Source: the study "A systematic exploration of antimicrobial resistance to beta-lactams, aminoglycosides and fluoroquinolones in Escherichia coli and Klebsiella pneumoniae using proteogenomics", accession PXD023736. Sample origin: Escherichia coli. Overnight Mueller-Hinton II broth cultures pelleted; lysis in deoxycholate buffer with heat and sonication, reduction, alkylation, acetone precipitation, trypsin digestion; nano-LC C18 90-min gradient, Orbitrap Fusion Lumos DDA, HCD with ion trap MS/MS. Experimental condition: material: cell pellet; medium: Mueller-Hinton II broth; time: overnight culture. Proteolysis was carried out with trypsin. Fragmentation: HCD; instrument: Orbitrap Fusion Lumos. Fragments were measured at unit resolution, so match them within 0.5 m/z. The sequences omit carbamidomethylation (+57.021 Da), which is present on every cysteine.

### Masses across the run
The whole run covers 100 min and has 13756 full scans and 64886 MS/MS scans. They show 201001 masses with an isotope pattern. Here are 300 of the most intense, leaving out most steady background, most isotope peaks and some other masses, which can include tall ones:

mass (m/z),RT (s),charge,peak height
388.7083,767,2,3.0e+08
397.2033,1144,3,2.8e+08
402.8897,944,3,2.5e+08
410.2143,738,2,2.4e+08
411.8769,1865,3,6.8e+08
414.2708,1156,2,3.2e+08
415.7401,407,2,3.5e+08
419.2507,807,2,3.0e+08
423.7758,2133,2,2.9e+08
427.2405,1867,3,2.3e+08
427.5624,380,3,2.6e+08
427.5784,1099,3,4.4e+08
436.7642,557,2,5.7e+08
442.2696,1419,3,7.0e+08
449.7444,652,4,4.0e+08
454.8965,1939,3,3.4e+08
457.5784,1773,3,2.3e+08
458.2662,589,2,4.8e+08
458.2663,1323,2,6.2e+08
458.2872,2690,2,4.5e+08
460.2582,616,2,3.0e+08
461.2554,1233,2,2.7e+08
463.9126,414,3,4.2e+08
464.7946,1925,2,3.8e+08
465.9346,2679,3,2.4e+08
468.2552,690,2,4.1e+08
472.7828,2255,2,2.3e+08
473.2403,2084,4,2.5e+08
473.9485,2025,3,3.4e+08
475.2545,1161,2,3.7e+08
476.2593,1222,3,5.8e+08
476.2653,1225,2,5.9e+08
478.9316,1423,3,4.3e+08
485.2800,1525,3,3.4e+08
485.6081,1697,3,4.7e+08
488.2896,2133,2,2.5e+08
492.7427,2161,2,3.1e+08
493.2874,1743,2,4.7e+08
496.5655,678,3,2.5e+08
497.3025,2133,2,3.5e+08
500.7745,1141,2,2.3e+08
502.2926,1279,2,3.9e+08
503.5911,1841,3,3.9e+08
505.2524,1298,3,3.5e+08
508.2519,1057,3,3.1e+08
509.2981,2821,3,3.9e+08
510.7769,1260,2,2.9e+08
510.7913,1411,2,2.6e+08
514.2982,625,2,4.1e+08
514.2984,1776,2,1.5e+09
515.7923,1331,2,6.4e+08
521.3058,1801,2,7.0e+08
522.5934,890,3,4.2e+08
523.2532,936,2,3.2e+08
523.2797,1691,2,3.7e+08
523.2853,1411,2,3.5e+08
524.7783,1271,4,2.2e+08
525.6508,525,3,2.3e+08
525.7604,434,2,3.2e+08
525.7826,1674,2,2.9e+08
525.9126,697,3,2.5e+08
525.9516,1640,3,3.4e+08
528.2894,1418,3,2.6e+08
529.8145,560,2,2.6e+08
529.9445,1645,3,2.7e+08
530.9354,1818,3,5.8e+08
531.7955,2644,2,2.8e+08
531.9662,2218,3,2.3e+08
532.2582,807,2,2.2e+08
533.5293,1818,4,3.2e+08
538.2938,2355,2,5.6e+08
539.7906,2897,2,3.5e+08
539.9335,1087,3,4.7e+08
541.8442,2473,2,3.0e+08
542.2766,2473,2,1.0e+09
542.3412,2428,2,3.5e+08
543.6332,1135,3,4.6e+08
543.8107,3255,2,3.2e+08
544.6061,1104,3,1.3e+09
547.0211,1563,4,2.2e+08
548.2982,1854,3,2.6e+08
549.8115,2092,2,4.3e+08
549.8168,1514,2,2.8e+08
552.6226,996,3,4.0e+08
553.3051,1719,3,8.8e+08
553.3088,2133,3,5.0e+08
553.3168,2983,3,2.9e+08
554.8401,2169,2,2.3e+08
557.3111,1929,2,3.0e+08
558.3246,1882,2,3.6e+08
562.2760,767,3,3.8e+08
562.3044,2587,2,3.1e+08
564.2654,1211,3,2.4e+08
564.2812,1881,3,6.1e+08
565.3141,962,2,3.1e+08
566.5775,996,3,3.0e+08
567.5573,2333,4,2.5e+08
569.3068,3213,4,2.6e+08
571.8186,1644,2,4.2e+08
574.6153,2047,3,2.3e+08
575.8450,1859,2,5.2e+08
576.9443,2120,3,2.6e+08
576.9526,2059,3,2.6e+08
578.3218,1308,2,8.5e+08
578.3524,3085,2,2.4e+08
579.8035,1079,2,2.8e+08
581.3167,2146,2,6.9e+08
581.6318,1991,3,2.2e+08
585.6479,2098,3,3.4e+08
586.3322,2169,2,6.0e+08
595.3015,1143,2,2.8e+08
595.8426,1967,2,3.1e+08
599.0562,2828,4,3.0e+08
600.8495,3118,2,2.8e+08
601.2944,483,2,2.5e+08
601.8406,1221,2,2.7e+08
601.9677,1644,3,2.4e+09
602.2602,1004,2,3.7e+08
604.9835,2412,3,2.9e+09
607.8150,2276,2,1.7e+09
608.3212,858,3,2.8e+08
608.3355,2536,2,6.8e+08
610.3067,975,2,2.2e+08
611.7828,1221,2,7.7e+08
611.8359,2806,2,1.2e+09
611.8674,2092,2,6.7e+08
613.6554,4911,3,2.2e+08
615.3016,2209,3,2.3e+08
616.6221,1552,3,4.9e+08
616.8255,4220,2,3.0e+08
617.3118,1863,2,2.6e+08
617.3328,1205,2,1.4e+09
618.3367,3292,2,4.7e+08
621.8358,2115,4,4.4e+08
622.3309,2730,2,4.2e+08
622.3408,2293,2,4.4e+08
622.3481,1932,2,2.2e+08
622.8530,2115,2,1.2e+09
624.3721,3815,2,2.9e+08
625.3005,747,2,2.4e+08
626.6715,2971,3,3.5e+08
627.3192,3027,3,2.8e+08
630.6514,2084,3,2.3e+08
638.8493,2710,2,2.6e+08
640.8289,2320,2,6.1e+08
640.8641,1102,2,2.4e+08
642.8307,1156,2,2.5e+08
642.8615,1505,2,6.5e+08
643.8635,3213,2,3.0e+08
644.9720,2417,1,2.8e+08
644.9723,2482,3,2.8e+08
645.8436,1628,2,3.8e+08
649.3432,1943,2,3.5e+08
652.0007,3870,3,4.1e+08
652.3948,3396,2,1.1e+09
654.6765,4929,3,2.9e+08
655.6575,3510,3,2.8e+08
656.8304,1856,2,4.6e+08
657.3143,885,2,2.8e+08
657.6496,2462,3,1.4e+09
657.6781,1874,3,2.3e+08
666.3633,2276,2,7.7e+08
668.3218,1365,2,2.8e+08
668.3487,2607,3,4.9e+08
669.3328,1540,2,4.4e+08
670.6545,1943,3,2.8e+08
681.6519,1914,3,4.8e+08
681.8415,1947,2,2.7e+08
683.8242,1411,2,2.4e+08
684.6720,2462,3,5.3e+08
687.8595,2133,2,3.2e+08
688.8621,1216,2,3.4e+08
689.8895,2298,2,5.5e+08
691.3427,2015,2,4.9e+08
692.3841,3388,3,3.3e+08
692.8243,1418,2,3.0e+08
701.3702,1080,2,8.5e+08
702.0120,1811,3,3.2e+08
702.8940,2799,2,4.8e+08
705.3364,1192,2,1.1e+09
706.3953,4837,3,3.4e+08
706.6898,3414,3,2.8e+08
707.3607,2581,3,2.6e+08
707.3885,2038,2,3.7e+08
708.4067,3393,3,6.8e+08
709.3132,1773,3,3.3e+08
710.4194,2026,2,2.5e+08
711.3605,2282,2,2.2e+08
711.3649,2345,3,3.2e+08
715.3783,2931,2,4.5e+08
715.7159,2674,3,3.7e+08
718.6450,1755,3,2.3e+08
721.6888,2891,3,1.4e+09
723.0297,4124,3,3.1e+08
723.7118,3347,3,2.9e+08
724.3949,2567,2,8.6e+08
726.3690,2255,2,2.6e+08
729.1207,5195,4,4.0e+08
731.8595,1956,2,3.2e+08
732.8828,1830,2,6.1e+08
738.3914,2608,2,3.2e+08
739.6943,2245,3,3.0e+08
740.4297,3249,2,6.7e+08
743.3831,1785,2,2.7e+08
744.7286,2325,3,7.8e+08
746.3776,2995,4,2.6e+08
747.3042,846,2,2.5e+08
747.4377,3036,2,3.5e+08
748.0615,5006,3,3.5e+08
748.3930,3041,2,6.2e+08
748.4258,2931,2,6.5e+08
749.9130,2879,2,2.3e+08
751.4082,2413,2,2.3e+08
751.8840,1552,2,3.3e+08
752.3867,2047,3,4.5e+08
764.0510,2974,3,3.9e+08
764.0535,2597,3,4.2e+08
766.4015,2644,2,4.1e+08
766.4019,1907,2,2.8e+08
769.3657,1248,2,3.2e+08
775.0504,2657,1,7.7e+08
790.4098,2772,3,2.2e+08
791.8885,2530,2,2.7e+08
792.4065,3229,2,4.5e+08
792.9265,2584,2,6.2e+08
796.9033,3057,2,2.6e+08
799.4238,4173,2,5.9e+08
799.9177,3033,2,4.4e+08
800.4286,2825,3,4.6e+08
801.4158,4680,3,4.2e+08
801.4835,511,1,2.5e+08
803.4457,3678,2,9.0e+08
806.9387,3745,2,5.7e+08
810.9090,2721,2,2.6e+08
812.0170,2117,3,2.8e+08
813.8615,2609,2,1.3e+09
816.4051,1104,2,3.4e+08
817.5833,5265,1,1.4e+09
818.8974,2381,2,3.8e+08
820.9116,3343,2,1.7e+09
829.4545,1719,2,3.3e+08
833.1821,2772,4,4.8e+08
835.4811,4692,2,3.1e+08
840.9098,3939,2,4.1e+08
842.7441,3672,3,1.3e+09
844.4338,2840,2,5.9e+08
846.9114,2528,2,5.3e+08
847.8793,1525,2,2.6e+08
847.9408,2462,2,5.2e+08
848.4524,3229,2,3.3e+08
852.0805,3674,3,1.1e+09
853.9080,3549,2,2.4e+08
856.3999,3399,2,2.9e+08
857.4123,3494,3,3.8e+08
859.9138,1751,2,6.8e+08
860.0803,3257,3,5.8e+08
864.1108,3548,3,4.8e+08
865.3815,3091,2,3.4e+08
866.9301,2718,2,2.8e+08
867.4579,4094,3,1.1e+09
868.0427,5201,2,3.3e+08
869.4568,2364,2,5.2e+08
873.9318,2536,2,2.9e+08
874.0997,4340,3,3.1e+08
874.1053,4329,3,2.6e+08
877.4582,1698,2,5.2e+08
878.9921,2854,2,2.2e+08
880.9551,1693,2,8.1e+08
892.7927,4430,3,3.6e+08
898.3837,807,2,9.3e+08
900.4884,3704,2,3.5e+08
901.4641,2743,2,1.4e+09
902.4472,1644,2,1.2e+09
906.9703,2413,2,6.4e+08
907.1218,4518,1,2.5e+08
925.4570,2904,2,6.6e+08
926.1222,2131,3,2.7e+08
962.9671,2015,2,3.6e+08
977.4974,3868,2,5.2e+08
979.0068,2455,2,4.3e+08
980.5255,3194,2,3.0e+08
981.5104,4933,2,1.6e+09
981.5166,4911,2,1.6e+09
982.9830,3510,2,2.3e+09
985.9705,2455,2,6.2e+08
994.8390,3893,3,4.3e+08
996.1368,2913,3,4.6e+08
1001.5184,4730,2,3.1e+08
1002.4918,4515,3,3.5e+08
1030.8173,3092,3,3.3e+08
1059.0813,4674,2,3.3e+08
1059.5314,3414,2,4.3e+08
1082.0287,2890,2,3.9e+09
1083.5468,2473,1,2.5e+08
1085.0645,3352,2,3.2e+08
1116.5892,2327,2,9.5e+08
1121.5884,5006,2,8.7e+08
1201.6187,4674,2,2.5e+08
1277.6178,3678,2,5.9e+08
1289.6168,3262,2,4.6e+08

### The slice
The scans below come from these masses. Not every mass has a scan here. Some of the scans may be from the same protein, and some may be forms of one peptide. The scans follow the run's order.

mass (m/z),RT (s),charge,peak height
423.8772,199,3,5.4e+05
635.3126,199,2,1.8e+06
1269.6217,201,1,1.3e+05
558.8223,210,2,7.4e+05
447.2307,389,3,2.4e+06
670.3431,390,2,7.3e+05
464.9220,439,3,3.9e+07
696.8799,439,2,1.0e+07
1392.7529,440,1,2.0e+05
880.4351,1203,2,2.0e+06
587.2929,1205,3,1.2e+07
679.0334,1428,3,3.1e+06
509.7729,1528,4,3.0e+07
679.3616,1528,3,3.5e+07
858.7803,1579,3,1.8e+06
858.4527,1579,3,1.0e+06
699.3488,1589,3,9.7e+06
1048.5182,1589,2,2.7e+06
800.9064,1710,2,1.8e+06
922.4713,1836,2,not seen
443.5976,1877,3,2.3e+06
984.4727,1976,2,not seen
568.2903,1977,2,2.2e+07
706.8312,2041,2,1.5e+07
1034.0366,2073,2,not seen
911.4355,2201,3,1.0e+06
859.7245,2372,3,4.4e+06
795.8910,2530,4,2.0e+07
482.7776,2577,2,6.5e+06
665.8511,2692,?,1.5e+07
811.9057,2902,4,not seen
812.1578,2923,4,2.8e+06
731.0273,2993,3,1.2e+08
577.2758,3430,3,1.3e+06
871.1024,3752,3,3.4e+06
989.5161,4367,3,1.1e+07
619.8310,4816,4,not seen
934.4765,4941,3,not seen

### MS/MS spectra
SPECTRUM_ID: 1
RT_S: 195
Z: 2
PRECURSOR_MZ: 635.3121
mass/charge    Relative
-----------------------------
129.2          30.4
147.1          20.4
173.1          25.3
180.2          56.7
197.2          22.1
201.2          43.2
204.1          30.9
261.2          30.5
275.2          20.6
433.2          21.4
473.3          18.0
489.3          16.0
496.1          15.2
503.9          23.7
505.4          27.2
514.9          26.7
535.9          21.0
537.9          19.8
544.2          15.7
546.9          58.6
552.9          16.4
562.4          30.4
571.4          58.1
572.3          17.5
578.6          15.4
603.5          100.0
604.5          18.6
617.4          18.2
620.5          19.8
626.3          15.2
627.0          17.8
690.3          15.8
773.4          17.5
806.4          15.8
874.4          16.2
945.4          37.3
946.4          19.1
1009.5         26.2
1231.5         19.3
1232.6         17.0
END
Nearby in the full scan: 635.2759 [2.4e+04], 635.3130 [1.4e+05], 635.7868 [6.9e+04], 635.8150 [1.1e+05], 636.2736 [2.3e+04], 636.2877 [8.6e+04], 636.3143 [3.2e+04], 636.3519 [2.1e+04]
Plausible peptides: {"LM[+15.9949]ATM[+15.9949]KEASAGK": 0.99}
Peaks accounted for: 204.1 = y2, 261.2 = b2, 129.2 = y1-H2O, 562.4 = y6, 505.4 = y10++, 1009.5 = y10, 433.2 = b4 or y5, 275.2 = y3, 147.1 = y1, 690.3 = y7 or b6-H2O, 626.3 = p-H2O++

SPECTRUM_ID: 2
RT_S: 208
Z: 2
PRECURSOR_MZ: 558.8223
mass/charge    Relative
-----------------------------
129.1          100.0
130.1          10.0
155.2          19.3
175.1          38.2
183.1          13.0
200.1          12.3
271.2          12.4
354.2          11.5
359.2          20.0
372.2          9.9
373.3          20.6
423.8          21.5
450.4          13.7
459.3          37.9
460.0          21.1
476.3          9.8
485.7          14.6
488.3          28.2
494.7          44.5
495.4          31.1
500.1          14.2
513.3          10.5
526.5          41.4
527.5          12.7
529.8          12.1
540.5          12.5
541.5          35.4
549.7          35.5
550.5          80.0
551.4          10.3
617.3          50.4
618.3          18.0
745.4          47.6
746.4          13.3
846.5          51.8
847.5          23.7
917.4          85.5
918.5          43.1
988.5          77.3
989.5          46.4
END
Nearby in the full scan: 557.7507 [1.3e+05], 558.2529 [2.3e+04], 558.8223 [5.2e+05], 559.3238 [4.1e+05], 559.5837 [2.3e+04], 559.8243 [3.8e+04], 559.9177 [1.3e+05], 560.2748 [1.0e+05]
Plausible peptides: {"KAATKEEAIR": 0.99}
Peaks accounted for: 917.4 = y8, 988.5 = y9, 846.5 = y7, 617.3 = y5, 745.4 = y6, 989.5 = y9 isotope, 494.7 = y9++, 918.5 = y8 isotope, 175.1 = y1, 459.3 = y8++, 549.7 = p-H2O++, 488.3 = y4, 847.5 = y7 isotope, 423.8 = y7++, 373.3 = y6++, 359.2 = y3, 618.3 = y5 isotope, 485.7 = y9-H2O++, 500.1 = b5, 450.4 = y8-H2O++, 746.4 = y6 isotope, 183.1 = b2-NH3, 271.2 = b3, 200.1 = b2, 354.2 = b4-H2O, 372.2 = b4

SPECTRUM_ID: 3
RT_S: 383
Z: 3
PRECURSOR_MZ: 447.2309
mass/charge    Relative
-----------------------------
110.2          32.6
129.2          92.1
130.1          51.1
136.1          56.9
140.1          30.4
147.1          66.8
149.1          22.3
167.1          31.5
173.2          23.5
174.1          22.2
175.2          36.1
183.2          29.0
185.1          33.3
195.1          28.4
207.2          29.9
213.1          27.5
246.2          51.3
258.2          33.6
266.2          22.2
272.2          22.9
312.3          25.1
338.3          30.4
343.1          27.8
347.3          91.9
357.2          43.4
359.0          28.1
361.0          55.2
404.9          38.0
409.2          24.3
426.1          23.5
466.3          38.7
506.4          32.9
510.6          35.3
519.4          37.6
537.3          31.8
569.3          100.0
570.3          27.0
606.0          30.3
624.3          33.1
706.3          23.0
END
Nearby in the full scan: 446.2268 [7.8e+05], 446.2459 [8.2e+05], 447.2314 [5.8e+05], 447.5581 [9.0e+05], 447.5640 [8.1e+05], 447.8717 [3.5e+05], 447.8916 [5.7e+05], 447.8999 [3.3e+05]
Plausible peptides: {"TRVPDM[+15.9949]SAYRK": 0.95}
Peaks accounted for: 569.3 = b5, 147.1 = y1, 136.1 = Imm-Y, 357.2 = b3, 466.3 = y3, 519.4 = b9++, 258.2 = b2, 624.3 = y5, 537.3 = y4, 359.0 = b6++, 570.3 = b5 isotope

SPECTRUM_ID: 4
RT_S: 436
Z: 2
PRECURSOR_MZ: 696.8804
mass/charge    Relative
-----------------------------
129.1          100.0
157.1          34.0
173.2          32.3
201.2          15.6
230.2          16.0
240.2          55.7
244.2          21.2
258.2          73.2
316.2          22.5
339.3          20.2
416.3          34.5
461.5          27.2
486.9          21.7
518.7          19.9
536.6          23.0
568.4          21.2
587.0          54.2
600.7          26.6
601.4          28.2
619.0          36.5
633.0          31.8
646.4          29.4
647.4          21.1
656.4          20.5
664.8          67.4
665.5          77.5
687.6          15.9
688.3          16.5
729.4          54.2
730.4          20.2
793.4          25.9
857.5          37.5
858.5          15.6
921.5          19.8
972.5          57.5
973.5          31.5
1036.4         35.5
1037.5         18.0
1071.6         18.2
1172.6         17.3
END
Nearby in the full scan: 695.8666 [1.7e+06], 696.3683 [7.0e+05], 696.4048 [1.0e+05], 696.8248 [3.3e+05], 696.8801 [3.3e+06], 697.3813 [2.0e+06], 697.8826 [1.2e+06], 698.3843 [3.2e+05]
Plausible peptides: {"GVTVDKM[+15.9949]TELRK": 0.99}
Peaks accounted for: 129.1 = a2, 258.2 = b3, 240.2 = b3-H2O, 729.4 = b7-H2O, 619.0 = y10++, 1036.4 = y8, 416.3 = y3, 157.1 = b2, 646.4 = y5, 461.5 = y7++, 793.4 = y6, 568.4 = y9++, 339.3 = b4-H2O, 730.4 = b7-H2O isotope, 518.7 = y8++, 921.5 = y7, 1037.5 = y8 isotope, 230.2 = a3

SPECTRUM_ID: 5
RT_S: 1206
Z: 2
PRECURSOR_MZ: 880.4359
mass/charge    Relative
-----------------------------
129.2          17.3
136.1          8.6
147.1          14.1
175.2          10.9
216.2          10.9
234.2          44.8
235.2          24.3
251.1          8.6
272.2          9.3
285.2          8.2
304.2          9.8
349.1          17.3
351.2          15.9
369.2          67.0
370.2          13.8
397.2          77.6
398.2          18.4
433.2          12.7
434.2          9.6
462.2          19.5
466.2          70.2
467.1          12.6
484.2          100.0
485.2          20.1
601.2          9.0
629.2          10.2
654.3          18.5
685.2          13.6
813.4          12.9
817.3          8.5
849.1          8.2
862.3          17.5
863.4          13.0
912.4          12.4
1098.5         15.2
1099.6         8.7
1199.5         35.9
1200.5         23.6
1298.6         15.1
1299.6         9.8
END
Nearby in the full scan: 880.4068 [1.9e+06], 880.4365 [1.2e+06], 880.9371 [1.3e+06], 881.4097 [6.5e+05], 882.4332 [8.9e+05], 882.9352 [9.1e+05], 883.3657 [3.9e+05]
Plausible peptides: {"M[+15.9949]SNLVTSVVKHDEER": 0.99}
Peaks accounted for: 1199.5 = y10, 1200.5 = y10 isotope, 462.2 = b4, 349.1 = b3, 1098.5 = y9, 1298.6 = y11, 685.2 = y5, 813.4 = y6, 433.2 = y3, 912.4 = y7, 175.2 = y1, 1299.6 = y11 isotope, 304.2 = y2, 1099.6 = y9 isotope

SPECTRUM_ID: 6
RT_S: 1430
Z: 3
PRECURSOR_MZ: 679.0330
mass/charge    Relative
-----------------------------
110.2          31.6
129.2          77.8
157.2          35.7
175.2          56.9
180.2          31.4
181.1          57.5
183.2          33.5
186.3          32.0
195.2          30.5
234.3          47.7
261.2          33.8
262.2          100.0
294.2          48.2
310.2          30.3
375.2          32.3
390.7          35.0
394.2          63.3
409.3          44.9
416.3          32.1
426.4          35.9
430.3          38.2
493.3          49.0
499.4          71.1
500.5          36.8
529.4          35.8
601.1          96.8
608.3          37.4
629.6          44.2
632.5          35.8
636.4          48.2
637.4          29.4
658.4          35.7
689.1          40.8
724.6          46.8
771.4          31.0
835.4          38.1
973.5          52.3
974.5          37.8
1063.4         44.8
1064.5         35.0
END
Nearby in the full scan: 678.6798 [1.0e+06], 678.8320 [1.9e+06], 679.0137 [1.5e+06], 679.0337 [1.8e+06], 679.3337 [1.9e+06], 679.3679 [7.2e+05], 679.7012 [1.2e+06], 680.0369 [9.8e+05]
Plausible peptides: {"NM[+15.9949]INVALNNGTLQHPVKGV": 0.90}
Peaks accounted for: 262.2 = b2, 499.4 = y5, 175.2 = y2, 636.4 = y6, 234.3 = a2, 724.6 = y14++, 689.1 = y13++, 529.4 = b10++, 632.5 = y12++, 157.2 = y2-H2O, 375.2 = b3, 110.2 = Imm-H

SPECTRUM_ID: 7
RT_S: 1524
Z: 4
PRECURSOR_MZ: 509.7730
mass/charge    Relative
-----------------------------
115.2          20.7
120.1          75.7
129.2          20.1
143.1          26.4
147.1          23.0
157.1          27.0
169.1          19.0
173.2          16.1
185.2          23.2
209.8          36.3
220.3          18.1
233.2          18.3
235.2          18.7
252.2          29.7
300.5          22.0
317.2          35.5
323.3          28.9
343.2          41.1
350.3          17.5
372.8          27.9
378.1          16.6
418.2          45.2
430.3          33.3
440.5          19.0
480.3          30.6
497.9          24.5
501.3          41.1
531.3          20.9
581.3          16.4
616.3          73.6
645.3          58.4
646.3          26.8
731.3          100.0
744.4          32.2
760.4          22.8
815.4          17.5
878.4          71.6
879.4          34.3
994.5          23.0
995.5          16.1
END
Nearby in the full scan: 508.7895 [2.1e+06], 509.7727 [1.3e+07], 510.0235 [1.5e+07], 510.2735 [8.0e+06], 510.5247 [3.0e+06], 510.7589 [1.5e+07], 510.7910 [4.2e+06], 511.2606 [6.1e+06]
Plausible peptides: {"RNM[+15.9949]INVALNN[+0.9840]GTLQHPVK": 0.95}
Peaks accounted for: 645.3 = b5, 418.2 = b3, 343.2 = y3, 209.8 = b3++, 879.4 = y8, 744.4 = b6, 480.3 = y4, 323.3 = b5++, 372.8 = b6++, 646.3 = b5 isotope, 497.9 = y9++, 994.5 = y9, 147.1 = y1, 531.3 = b4, 440.5 = y8++, 815.4 = b7, 995.5 = y9 isotope

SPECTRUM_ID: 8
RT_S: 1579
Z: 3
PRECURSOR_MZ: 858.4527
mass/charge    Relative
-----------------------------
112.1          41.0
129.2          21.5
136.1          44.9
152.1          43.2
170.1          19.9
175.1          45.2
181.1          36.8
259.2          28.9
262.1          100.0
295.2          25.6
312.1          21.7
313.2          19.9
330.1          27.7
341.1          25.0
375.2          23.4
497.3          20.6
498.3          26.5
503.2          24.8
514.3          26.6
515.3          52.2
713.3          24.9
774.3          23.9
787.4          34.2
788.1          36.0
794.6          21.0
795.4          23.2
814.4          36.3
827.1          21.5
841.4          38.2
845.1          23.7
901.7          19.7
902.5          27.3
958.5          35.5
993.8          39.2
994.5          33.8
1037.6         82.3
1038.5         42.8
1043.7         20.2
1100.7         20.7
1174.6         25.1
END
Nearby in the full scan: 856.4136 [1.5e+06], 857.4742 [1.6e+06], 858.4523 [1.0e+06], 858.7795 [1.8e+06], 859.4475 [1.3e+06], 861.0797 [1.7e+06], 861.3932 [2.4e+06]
Compared with scan 6, the neutral mass is about 538.26 Da heavier. Shared peaks include that scan's b3. Moved by the same mass, divided by the ion's charge: that scan's y2 to 713.3 (y7 here), y5 to 1037.6 (y10 here), y6 to 1174.6 (y11 here), y12++ to 901.7 (y17++ here), y13++ to 958.5 (y18++ here).
Plausible peptides: {"NM[+15.9949]INVALNNGTLQHPVKGVHTGSR": 0.90}
Peaks accounted for: 262.1 = y2 or b2, 1037.6 = y10, 175.1 = y1, 1038.5 = y10 isotope, 993.8 = y19++, 841.4 = y8, 958.5 = y18++, 787.4 = y15++, 330.1 = b6++, 1174.6 = y11, 713.3 = y7, 375.2 = b3, 901.7 = y17++

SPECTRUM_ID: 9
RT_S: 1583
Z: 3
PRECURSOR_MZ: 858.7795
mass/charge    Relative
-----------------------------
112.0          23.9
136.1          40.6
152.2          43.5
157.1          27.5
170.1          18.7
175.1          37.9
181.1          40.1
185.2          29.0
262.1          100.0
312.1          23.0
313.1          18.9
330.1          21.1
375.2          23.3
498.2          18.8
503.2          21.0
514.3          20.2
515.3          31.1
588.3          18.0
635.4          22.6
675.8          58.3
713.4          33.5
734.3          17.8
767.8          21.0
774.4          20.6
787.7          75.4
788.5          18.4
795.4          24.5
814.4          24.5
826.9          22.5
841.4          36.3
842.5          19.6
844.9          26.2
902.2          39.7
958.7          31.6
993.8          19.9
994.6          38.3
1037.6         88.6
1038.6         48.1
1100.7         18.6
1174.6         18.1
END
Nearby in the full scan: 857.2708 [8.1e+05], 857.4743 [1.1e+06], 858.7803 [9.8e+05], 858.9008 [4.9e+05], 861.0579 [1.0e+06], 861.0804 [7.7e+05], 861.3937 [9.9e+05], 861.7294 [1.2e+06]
Compared with scan 8, this peptide measures about 0.98 Da heavier. Recurring here: scan 8's y1, y7, y8, y10, y11, y15++, y18++ and y19++.
Plausible peptides: {"NM[+15.9949]INVALNN[+0.9840]GTLQHPVKGVHTGSR": 0.90}
Peaks accounted for: 262.1 = b2 or y2, 1037.6 = y10, 787.7 = y15++, 1038.6 = y10 isotope, 902.2 = y17++, 175.1 = y1, 841.4 = y8, 713.4 = y7, 958.7 = y18++, 157.1 = y1-H2O, 844.9 = y16++, 375.2 = b3, 993.8 = y19++, 842.5 = y8 isotope, 1100.7 = y21++, 1174.6 = y11, 588.3 = b5, 734.3 = y21+++

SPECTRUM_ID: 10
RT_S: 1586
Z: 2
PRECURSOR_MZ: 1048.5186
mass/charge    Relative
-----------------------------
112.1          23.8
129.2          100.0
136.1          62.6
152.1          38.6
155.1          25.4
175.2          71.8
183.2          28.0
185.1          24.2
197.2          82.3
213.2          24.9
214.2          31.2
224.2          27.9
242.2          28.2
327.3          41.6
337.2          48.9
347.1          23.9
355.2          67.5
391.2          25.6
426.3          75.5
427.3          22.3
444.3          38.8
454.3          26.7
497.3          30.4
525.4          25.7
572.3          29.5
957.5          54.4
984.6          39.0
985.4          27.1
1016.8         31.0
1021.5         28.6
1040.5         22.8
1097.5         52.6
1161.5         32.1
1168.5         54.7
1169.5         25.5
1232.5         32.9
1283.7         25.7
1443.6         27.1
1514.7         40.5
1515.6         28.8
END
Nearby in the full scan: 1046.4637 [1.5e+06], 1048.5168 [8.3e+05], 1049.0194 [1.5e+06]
Plausible peptides: {"KIIVACDAGM[+15.9949]GSSAM[+15.9949]GAGVLR": 0.99}
Peaks accounted for: 426.3 = y4-H2O or a4, 175.2 = y1, 355.2 = b3, 1168.5 = y12, 337.2 = b3-H2O, 327.3 = a3, 984.6 = y20++, 444.3 = y4, 214.2 = a2, 497.3 = y5-H2O or a5, 572.3 = y6, 1021.5 = y11, 242.2 = b2, 224.2 = b2-H2O, 454.3 = b4, 525.4 = b5, 1169.5 = y12 isotope, 1040.5 = p-NH3++

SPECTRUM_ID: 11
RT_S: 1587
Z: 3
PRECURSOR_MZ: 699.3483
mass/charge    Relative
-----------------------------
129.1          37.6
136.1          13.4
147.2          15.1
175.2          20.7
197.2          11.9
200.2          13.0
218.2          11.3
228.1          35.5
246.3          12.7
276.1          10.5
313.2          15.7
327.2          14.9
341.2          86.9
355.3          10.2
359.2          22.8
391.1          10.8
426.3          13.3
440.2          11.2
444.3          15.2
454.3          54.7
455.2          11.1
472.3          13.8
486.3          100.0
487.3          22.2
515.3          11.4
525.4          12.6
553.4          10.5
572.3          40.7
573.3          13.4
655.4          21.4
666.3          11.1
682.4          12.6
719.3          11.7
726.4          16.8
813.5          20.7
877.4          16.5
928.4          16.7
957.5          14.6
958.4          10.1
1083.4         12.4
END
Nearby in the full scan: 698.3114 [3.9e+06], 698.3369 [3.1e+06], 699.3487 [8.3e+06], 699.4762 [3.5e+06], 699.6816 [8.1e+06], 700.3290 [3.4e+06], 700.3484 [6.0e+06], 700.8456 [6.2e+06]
Same neutral mass as scan 10, at another charge and at about the same time. Recurring here: scan 10's b3, b4, b5, y4 and y6.
Plausible peptides: {"KIIVACDAGM[+15.9949]GSSAM[+15.9949]GAGVLR": 0.99}
Peaks accounted for: 454.3 = b4, 572.3 = y6, 228.1 = b4++, 928.4 = b9 or y19++, 877.4 = y9, 444.3 = y4, 327.2 = a3, 573.3 = y6 isotope, 426.3 = a4 or y4-H2O, 525.4 = b5, 719.3 = y7, 515.3 = y5, 455.2 = b4 isotope, 355.3 = b3

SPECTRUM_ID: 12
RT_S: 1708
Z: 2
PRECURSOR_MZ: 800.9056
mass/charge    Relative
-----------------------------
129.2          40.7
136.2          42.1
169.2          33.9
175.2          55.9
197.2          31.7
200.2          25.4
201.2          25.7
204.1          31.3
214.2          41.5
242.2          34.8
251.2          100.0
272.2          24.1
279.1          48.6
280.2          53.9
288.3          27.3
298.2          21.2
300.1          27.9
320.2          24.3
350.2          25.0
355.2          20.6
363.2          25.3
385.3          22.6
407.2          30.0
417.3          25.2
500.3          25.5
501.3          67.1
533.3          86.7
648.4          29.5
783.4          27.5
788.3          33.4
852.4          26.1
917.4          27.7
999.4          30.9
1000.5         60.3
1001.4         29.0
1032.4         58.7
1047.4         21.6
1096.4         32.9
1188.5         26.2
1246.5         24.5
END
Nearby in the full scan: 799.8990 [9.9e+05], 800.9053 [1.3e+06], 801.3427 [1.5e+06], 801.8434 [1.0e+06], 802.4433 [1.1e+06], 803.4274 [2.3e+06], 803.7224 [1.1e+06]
Plausible peptides: {"QLIAQSW[+3.9949]HTDEIR": 0.85}
Peaks accounted for: 175.2 = y1, 214.2 = a2, 242.2 = b2, 288.3 = y2, 417.3 = y3, 1246.5 = y10, 1047.4 = y8, 355.2 = b3

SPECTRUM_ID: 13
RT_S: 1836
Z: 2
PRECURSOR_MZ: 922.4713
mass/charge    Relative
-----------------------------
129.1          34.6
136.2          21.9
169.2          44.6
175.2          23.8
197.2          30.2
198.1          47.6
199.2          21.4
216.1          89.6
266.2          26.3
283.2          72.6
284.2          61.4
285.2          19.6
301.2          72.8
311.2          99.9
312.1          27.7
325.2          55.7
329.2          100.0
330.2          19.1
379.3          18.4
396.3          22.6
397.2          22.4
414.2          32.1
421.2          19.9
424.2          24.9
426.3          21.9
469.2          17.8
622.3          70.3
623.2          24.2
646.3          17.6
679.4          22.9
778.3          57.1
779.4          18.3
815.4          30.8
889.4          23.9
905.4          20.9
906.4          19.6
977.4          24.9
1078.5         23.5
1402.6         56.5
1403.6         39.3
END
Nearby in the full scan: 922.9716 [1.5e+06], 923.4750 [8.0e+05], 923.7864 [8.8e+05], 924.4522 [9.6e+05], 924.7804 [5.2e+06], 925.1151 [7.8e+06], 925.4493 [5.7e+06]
Plausible peptides: {"GGTLIPVQTAQGVSNNCK": 0.99}
Peaks accounted for: 329.2 = b4, 311.2 = b4-H2O, 216.1 = b3, 301.2 = a4, 622.3 = y5, 778.3 = y7, 1402.6 = y13, 198.1 = b3-H2O, 1403.6 = y13 isotope, 129.1 = y1-H2O, 414.2 = a5, 815.4 = y15++, 977.4 = y9, 424.2 = b5-H2O, 623.2 = y5 isotope, 889.4 = y8-NH3, 1078.5 = y10, 421.2 = y3, 906.4 = y8, 779.4 = y7 isotope

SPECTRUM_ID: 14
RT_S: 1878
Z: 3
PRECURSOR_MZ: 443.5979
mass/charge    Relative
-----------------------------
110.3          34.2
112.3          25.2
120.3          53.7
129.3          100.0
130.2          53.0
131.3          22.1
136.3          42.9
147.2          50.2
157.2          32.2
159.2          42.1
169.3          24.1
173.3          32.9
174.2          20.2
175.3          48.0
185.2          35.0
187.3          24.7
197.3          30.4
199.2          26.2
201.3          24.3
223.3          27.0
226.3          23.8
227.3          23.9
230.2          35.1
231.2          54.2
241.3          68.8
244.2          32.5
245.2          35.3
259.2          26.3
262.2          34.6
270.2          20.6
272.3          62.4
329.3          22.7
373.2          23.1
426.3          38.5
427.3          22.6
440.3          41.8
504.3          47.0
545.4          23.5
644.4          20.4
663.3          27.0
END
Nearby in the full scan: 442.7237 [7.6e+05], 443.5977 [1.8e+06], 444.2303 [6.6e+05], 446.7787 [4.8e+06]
Plausible peptides: {"VSAALDKVGLLDK": 0.99}
Peaks accounted for: 147.2 = y1, 159.2 = a2, 230.2 = a3, 262.2 = y2, 187.3 = b2, 545.4 = y5, 329.3 = b4, 270.2 = b6-H2O++, 644.4 = y6

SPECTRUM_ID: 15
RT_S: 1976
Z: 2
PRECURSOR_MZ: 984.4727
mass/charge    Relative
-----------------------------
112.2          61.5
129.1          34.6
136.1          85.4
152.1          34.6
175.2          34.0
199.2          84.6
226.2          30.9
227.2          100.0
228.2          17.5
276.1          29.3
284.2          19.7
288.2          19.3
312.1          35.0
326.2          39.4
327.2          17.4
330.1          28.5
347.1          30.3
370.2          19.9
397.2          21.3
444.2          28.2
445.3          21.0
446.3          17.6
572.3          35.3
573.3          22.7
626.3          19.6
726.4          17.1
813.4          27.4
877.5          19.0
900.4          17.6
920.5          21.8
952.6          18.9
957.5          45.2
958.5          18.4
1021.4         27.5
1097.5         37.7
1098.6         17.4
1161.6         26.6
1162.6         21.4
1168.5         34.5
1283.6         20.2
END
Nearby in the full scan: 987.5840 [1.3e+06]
Against scan 10, this peptide measures about 128.09 Da lighter. Recurring here: that scan's y1, y4, y6, y11 and y12. Moved by the same mass: that scan's b3 to 227.2 (b2 here), b4 to 326.2 (b3 here), b5 to 397.2 (b4 here).
Plausible peptides: {"IIVACDAGM[+15.9949]GSSAM[+15.9949]GAGVLR": 0.99}
Peaks accounted for: 227.2 = b2, 199.2 = a2, 326.2 = b3, 572.3 = y6, 1168.5 = y12, 175.2 = y1, 444.2 = y4, 1021.4 = y11, 397.2 = b4, 370.2 = y3-NH3, 288.2 = y2, 877.5 = y9

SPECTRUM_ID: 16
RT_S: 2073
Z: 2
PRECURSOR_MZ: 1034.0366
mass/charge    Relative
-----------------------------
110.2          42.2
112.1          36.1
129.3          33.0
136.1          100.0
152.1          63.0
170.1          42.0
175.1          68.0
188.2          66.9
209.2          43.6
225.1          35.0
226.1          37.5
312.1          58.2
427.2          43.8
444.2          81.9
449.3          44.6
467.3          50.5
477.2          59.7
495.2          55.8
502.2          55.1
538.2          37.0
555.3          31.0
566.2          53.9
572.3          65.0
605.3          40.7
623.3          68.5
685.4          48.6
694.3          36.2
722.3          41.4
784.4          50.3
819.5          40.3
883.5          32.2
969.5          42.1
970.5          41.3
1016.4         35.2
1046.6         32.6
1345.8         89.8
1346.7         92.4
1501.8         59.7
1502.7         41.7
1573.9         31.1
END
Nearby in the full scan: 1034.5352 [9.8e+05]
Plausible peptides: {"ELDHAGVGQNYVVIQPTAR": 0.99}
Peaks accounted for: 136.1 = Imm-Y, 1346.7 = y12 isotope, 1345.8 = y12, 444.2 = y4, 623.3 = b6, 175.1 = y1, 572.3 = y5, 477.2 = b4-H2O, 1501.8 = y14, 495.2 = b4, 566.2 = b5, 784.4 = y7, 685.4 = y6, 110.2 = Imm-H, 969.5 = y18++, 1502.7 = y14 isotope, 722.3 = b7, 605.3 = b6-H2O, 538.2 = a5, 694.3 = a7, 225.1 = b2-H2O, 1046.6 = y9, 883.5 = y8

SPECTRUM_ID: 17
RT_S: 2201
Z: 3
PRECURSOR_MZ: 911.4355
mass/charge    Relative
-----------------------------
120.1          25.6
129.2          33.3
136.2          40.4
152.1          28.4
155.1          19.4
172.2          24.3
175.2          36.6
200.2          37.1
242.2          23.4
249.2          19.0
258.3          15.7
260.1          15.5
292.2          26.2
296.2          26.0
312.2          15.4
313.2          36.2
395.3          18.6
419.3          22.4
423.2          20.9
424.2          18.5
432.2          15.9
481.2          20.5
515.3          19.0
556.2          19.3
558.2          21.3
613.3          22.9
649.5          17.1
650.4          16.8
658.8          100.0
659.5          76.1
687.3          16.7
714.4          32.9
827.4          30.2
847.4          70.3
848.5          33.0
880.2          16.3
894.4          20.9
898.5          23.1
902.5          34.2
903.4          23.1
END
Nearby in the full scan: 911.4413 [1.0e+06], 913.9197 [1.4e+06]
Plausible peptides: {"QALQGVTFHM[+15.9949]QPGEM[+15.9949]AFLTGHSGAGK": 0.90}
Peaks accounted for: 200.2 = b2, 313.2 = b3, 129.2 = y1-H2O, 714.4 = y8, 827.4 = y9, 296.2 = b3-NH3, 120.1 = Imm-F, 172.2 = a2, 613.3 = y7, 419.3 = y5, 423.2 = b4-H2O or b8++, 481.2 = b5-NH3, 556.2 = y6, 880.2 = b16++, 258.3 = y3-NH3

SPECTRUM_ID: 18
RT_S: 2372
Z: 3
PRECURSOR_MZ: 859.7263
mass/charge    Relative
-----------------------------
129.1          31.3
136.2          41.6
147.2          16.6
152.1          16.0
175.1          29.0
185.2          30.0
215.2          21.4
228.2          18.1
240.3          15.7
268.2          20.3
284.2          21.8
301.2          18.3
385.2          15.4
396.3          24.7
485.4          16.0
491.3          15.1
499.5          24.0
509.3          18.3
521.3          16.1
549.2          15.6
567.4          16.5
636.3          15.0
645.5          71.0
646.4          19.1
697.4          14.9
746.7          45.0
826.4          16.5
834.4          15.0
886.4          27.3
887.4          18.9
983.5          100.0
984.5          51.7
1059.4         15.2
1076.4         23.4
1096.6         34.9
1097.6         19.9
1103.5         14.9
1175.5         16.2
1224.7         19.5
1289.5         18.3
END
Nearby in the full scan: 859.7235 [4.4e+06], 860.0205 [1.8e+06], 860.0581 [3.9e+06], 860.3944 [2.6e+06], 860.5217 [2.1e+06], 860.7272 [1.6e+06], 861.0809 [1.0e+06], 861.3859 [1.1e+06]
Plausible peptides: {"TSEELHHYYEIVW[+3.9949]DEEQTHK": 0.90}
Peaks accounted for: 645.5 = b10++, 136.2 = Imm-Y, 1096.6 = b17++, 129.1 = y1-H2O, 886.4 = y7, 499.5 = b8++, 1076.4 = y8, 284.2 = y2, 887.4 = y7 isotope, 1289.5 = b10, 147.2 = y1, 826.4 = y19+++, 1175.5 = y9, 385.2 = y3, 1059.4 = y8-NH3, 834.4 = b7, 697.4 = b6

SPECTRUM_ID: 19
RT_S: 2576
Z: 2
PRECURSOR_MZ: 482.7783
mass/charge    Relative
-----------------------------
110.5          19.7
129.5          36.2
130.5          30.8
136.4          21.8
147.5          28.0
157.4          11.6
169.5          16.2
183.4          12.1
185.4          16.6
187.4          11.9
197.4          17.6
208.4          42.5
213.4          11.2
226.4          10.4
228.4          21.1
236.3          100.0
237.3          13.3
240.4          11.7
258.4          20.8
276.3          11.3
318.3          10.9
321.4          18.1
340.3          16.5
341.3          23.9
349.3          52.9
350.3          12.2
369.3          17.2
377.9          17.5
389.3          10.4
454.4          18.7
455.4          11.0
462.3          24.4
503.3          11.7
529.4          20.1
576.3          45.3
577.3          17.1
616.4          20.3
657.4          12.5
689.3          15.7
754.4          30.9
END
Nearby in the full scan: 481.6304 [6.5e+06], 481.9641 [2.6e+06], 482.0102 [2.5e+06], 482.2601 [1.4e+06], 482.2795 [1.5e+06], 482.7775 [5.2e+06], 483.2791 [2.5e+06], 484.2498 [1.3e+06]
Plausible peptides: {"KM[+15.9949]ISTIQK": 0.50}
Peaks accounted for: 236.3 = y4-H2O++, 576.3 = y5, 689.3 = y6, 276.3 = b2, 389.3 = b3

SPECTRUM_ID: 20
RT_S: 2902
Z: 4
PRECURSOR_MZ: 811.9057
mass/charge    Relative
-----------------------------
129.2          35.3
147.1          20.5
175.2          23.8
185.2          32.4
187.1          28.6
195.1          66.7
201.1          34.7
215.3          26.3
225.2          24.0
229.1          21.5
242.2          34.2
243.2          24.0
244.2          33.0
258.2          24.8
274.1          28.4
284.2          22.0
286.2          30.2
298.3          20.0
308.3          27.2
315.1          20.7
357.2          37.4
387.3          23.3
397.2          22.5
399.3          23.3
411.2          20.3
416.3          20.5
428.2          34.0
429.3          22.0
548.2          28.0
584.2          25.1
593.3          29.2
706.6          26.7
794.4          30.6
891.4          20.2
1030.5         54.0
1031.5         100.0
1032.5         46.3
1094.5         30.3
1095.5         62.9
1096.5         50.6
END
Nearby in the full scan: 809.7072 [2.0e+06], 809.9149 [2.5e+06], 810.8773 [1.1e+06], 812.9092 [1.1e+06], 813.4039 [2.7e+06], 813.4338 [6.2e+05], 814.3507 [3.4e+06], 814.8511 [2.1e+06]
Plausible peptides: {"GHLTLAIAELESGDDHSAQAVHTTVSQSLEK": 0.60, "DANDTGSTEVQVALLTAQINHLQGHFAEHK": 0.10}
Peaks accounted for (best match): 195.1 = b2, 129.2 = y1-H2O, 593.3 = b6, 308.3 = b3, 706.6 = b7, 258.2 = y2-H2O, 147.1 = y1, 891.4 = y8

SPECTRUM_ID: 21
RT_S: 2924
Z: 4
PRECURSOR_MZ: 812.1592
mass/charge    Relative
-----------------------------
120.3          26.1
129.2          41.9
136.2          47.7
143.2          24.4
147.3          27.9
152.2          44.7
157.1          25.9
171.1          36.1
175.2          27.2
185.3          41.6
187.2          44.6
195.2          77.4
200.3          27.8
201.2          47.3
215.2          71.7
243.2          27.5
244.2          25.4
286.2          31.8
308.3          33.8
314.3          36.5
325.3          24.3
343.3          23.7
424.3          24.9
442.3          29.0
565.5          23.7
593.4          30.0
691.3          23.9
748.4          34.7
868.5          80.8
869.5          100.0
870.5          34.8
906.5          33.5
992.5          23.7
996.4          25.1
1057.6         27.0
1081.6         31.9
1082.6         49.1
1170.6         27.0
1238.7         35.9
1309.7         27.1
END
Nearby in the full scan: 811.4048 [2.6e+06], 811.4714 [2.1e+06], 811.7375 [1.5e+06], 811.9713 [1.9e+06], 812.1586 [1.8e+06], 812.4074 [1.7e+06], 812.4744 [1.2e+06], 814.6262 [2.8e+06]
Plausible peptides: {"GHLTLAIAELESGDDHSAQAVHTTVSQSLEK at M+1": 0.85}
Peaks accounted for: 195.2 = b2, 129.2 = y1-H2O, 308.3 = b3, 906.5 = b9, 593.4 = b6, 147.3 = y1, 691.3 = y6, 992.5 = y9, 565.5 = y10++ or a6

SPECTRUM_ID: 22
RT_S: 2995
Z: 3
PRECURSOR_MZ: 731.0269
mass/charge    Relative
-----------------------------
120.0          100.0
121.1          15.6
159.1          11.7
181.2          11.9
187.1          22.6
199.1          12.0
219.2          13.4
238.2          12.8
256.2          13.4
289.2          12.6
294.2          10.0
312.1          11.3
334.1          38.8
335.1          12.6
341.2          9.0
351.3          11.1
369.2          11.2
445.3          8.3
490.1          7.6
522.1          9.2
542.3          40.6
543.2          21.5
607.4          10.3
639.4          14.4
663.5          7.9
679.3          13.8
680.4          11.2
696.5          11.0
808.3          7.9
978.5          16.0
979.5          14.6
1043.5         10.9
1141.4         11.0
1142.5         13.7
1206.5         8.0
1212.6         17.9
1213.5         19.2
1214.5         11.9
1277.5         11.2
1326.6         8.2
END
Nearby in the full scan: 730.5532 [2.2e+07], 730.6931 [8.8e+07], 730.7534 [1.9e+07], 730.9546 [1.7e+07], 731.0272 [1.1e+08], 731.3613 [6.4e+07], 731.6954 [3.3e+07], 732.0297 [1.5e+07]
Plausible peptides: {"DAFVGPTLIAYSM[+15.9949]EHPGAAAR at M+1": 0.30}
Peaks accounted for: 120.0 = Imm-F, 542.3 = y6, 334.1 = b3, 187.1 = b2, 679.3 = y7, 159.1 = a2 or y3++, 294.2 = b6++, 522.1 = y10++, 445.3 = y5, 808.3 = y8, 490.1 = b5

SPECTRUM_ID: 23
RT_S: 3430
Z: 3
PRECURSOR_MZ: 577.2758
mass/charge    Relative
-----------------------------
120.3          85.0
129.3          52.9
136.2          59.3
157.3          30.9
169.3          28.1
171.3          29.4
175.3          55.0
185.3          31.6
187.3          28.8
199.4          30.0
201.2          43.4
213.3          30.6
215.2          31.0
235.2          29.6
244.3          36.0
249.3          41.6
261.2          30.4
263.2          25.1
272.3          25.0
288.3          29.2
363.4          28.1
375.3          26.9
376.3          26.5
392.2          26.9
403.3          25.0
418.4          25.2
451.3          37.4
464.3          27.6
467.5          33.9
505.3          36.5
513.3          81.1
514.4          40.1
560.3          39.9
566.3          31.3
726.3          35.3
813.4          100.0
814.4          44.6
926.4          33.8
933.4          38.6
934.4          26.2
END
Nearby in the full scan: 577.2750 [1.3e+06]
Plausible peptides: {"IM[+15.9949]DELSVISCDLYR": 0.99}
Peaks accounted for: 813.4 = y6, 513.3 = y8++, 136.2 = Imm-Y, 175.3 = y1, 814.4 = y6 isotope, 451.3 = y3, 505.3 = b4, 726.3 = y5, 926.4 = y7, 566.3 = y4, 261.2 = b2

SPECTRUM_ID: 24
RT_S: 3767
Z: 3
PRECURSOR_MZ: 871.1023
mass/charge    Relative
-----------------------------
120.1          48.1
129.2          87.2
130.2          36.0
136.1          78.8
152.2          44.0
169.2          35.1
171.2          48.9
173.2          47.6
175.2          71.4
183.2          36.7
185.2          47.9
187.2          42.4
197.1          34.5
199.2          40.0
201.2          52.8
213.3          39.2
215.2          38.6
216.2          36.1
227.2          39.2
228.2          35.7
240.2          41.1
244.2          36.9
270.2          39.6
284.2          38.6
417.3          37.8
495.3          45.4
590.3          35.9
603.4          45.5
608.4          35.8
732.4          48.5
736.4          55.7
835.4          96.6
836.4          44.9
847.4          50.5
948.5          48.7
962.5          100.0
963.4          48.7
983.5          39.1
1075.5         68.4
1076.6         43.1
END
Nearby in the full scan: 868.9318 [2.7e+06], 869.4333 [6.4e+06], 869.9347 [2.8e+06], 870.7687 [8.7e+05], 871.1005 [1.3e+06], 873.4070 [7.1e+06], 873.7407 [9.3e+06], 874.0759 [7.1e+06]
Plausible peptides: {"NNEHIQVITSLTNALDDESVIER at M+1": 0.65, "NNEHIQVITSLTN[+0.9840]ALDDESVIER": 0.20}
Peaks accounted for (best match): 962.5 = y8, 835.4 = b7, 175.2 = y1, 1075.5 = y9, 736.4 = b6, 201.2 = a2, 847.4 = y7, 948.5 = b8, 963.4 = y8 isotope, 732.4 = y6, 603.4 = y5, 495.3 = b4, 836.4 = b7 isotope, 1076.6 = y9 isotope, 417.3 = y3, 608.4 = b5

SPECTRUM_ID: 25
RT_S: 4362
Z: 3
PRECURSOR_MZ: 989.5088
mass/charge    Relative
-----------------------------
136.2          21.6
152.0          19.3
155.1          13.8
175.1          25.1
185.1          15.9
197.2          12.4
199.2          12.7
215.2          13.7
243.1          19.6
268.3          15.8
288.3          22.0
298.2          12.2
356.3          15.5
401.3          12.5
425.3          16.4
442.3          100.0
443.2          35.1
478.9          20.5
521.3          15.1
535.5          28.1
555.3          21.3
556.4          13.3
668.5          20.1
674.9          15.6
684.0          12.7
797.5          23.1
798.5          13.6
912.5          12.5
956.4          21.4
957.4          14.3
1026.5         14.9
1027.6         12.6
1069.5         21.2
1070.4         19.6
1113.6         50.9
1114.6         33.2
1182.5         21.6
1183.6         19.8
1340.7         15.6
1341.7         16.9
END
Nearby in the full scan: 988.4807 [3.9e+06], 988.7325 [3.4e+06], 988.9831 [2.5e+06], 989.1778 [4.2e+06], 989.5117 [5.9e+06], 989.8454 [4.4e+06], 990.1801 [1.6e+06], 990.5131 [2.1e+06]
Plausible peptides: {"AGNDANRQELLTTLQN[+0.9840]LSNDELLPVAR": 0.20, "AGNDAN[+0.9840]RQELLTTLQNLSNDELLPVAR": 0.15, "AGNDANRQELLTTLQNLSN[+0.9840]DELLPVAR": 0.15, "AGNDANRQELLTTLQ[+0.9840]NLSNDELLPVAR": 0.15}
Peaks accounted for (best match): 442.3 = y4, 1113.6 = y10, 443.2 = y4 isotope, 1114.6 = y10 isotope, 535.5 = b10++, 175.1 = y1, 797.5 = y7, 1182.5 = b11, 956.4 = b9, 555.3 = y5, 1069.5 = b10, 478.9 = b9++, 668.5 = y6, 1183.6 = b11 isotope, 243.1 = b3, 1341.7 = y12, 425.3 = y4-NH3, 1026.5 = y9, 957.4 = b9 isotope, 215.2 = a3 or b5++, 798.5 = y7 isotope, 684.0 = b13-H2O++, 912.5 = y8

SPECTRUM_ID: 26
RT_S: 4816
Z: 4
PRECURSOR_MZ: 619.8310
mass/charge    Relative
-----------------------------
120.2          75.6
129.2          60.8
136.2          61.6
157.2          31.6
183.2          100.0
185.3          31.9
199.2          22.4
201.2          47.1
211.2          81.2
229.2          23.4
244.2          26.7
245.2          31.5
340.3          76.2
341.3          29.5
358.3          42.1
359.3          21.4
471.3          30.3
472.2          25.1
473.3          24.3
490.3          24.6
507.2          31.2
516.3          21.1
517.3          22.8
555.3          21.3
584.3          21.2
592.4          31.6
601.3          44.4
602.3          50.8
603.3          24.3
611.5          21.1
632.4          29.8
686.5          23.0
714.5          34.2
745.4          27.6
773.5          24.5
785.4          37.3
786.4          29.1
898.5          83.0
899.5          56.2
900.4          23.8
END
Plausible peptides: no reliable match

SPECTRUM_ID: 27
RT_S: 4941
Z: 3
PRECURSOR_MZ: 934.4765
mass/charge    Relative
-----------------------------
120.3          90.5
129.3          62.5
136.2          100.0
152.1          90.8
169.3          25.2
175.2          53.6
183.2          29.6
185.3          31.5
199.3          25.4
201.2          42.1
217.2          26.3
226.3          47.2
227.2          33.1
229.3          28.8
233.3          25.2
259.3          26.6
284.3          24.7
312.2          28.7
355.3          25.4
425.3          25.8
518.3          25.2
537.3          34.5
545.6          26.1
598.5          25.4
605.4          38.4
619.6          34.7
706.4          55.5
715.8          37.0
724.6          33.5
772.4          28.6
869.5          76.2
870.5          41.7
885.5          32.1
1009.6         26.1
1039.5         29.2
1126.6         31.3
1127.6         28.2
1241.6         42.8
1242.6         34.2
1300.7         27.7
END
Plausible peptides: {"[-17.0265]-QVPQAQHISLTNFLDSGLYTSLTER": 0.99}
Peaks accounted for: 136.2 = Imm-Y, 120.3 = Imm-F, 869.5 = y7, 706.4 = y6, 175.2 = y1, 1241.6 = y11, 870.5 = y7 isotope, 605.4 = y5, 1242.6 = y11 isotope, 724.6 = b13++, 885.5 = b8, 1126.6 = y10, 183.2 = a2, 1039.5 = y9, 772.4 = b7, 1127.6 = y10 isotope, 1300.7 = b12, 518.3 = y4

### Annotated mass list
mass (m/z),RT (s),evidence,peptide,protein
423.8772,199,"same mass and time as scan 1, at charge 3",LM[+15.9949]ATM[+15.9949]KEASAGK,rplJ
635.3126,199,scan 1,LM[+15.9949]ATM[+15.9949]KEASAGK,rplJ
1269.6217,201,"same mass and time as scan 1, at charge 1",LM[+15.9949]ATM[+15.9949]KEASAGK,rplJ
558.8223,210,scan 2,KAATKEEAIR,mtlA
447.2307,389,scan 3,TRVPDM[+15.9949]SAYRK,lrp
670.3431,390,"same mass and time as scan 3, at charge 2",TRVPDM[+15.9949]SAYRK,lrp
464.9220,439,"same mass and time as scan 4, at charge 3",GVTVDKM[+15.9949]TELRK,rplJ
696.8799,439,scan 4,GVTVDKM[+15.9949]TELRK,rplJ
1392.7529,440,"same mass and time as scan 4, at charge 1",GVTVDKM[+15.9949]TELRK,rplJ
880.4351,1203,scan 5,M[+15.9949]SNLVTSVVKHDEER,rbfA
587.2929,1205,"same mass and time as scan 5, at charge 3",M[+15.9949]SNLVTSVVKHDEER,rbfA
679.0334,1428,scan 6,NM[+15.9949]INVALNNGTLQHPVKGV,rpsE
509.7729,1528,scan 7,RNM[+15.9949]INVALNN[+0.9840]GTLQHPVK,rpsE
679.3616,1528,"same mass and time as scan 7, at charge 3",RNM[+15.9949]INVALNN[+0.9840]GTLQHPVK,rpsE
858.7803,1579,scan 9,NM[+15.9949]INVALNN[+0.9840]GTLQHPVKGVHTGSR,rpsE
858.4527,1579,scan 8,NM[+15.9949]INVALNNGTLQHPVKGVHTGSR,rpsE
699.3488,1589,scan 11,KIIVACDAGM[+15.9949]GSSAM[+15.9949]GAGVLR,mtlA
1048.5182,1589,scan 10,KIIVACDAGM[+15.9949]GSSAM[+15.9949]GAGVLR,mtlA
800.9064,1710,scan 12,QLIAQSW[+3.9949]HTDEIR,ppc
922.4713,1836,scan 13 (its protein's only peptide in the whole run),GGTLIPVQTAQGVSNNCK,yoaF (rests on one peptide)
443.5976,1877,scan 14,VSAALDKVGLLDK,ftsE
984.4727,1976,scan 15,IIVACDAGM[+15.9949]GSSAM[+15.9949]GAGVLR,mtlA
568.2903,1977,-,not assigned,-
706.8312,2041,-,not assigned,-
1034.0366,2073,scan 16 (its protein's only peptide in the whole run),ELDHAGVGQNYVVIQPTAR,waaQ (rests on one peptide)
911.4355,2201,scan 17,QALQGVTFHM[+15.9949]QPGEM[+15.9949]AFLTGHSGAGK,ftsE
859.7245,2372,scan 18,TSEELHHYYEIVW[+3.9949]DEEQTHK,ycfP
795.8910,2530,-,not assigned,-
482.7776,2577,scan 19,KM[+15.9949]ISTIQK (uncertain),"iclR, if the peptide is right"
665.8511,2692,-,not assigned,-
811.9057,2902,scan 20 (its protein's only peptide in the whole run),GHLTLAIAELESGDDHSAQAVHTTVSQSLEK (uncertain),"yfcL, if the peptide is right (rests on one peptide)"
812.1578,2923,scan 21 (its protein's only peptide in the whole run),GHLTLAIAELESGDDHSAQAVHTTVSQSLEK at M+1,yfcL (rests on one peptide)
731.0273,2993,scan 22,DAFVGPTLIAYSM[+15.9949]EHPGAAAR at M+1 (only a guess),"rplJ, if the peptide is right"
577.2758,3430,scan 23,IM[+15.9949]DELSVISCDLYR,ppc
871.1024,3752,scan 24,NNEHIQVITSLTNALDDESVIER at M+1 (modification uncertain),mtlA
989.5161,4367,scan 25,AGNDANRQELLTTLQN[+0.9840]LSNDELLPVAR (only a guess),"ppc, if the peptide is right"
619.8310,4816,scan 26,not assigned,-
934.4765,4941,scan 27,[-17.0265]-QVPQAQHISLTNFLDSGLYTSLTER,mtlA

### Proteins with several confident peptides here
- Scans 1 and 4: 2 peptides of Large ribosomal subunit protein uL10 (rplJ, P0A7J5). These scans cover residues 32-43 and 139-150 of its 165 residues. Scan 22 may belong here too.
- Scans 2, 10, 11, 15, 24 and 27: 5 peptides of PTS system mannitol-specific EIICBA component (mtlA, P00550). These scans cover residues 379-399, 440-464, 506-515 and 597-619 of its 637 residues.
- Scans 6, 7, 8 and 9: 3 peptides of Small ribosomal subunit protein uS5 (rpsE, P0A7W3). These scans cover residues 69-93 of its 167 residues.
- Scans 12 and 23: 2 peptides of Phosphoenolpyruvate carboxylase (ppc, Q8X743). These scans cover residues 180-192 and 656-669 of its 883 residues. Scan 25 may belong here too.
- Scans 14 and 17: 2 peptides of Cell division ATP-binding protein FtsE (ftsE, P0A9R9). These scans cover residues 16-41 and 118-130 of its 222 residues.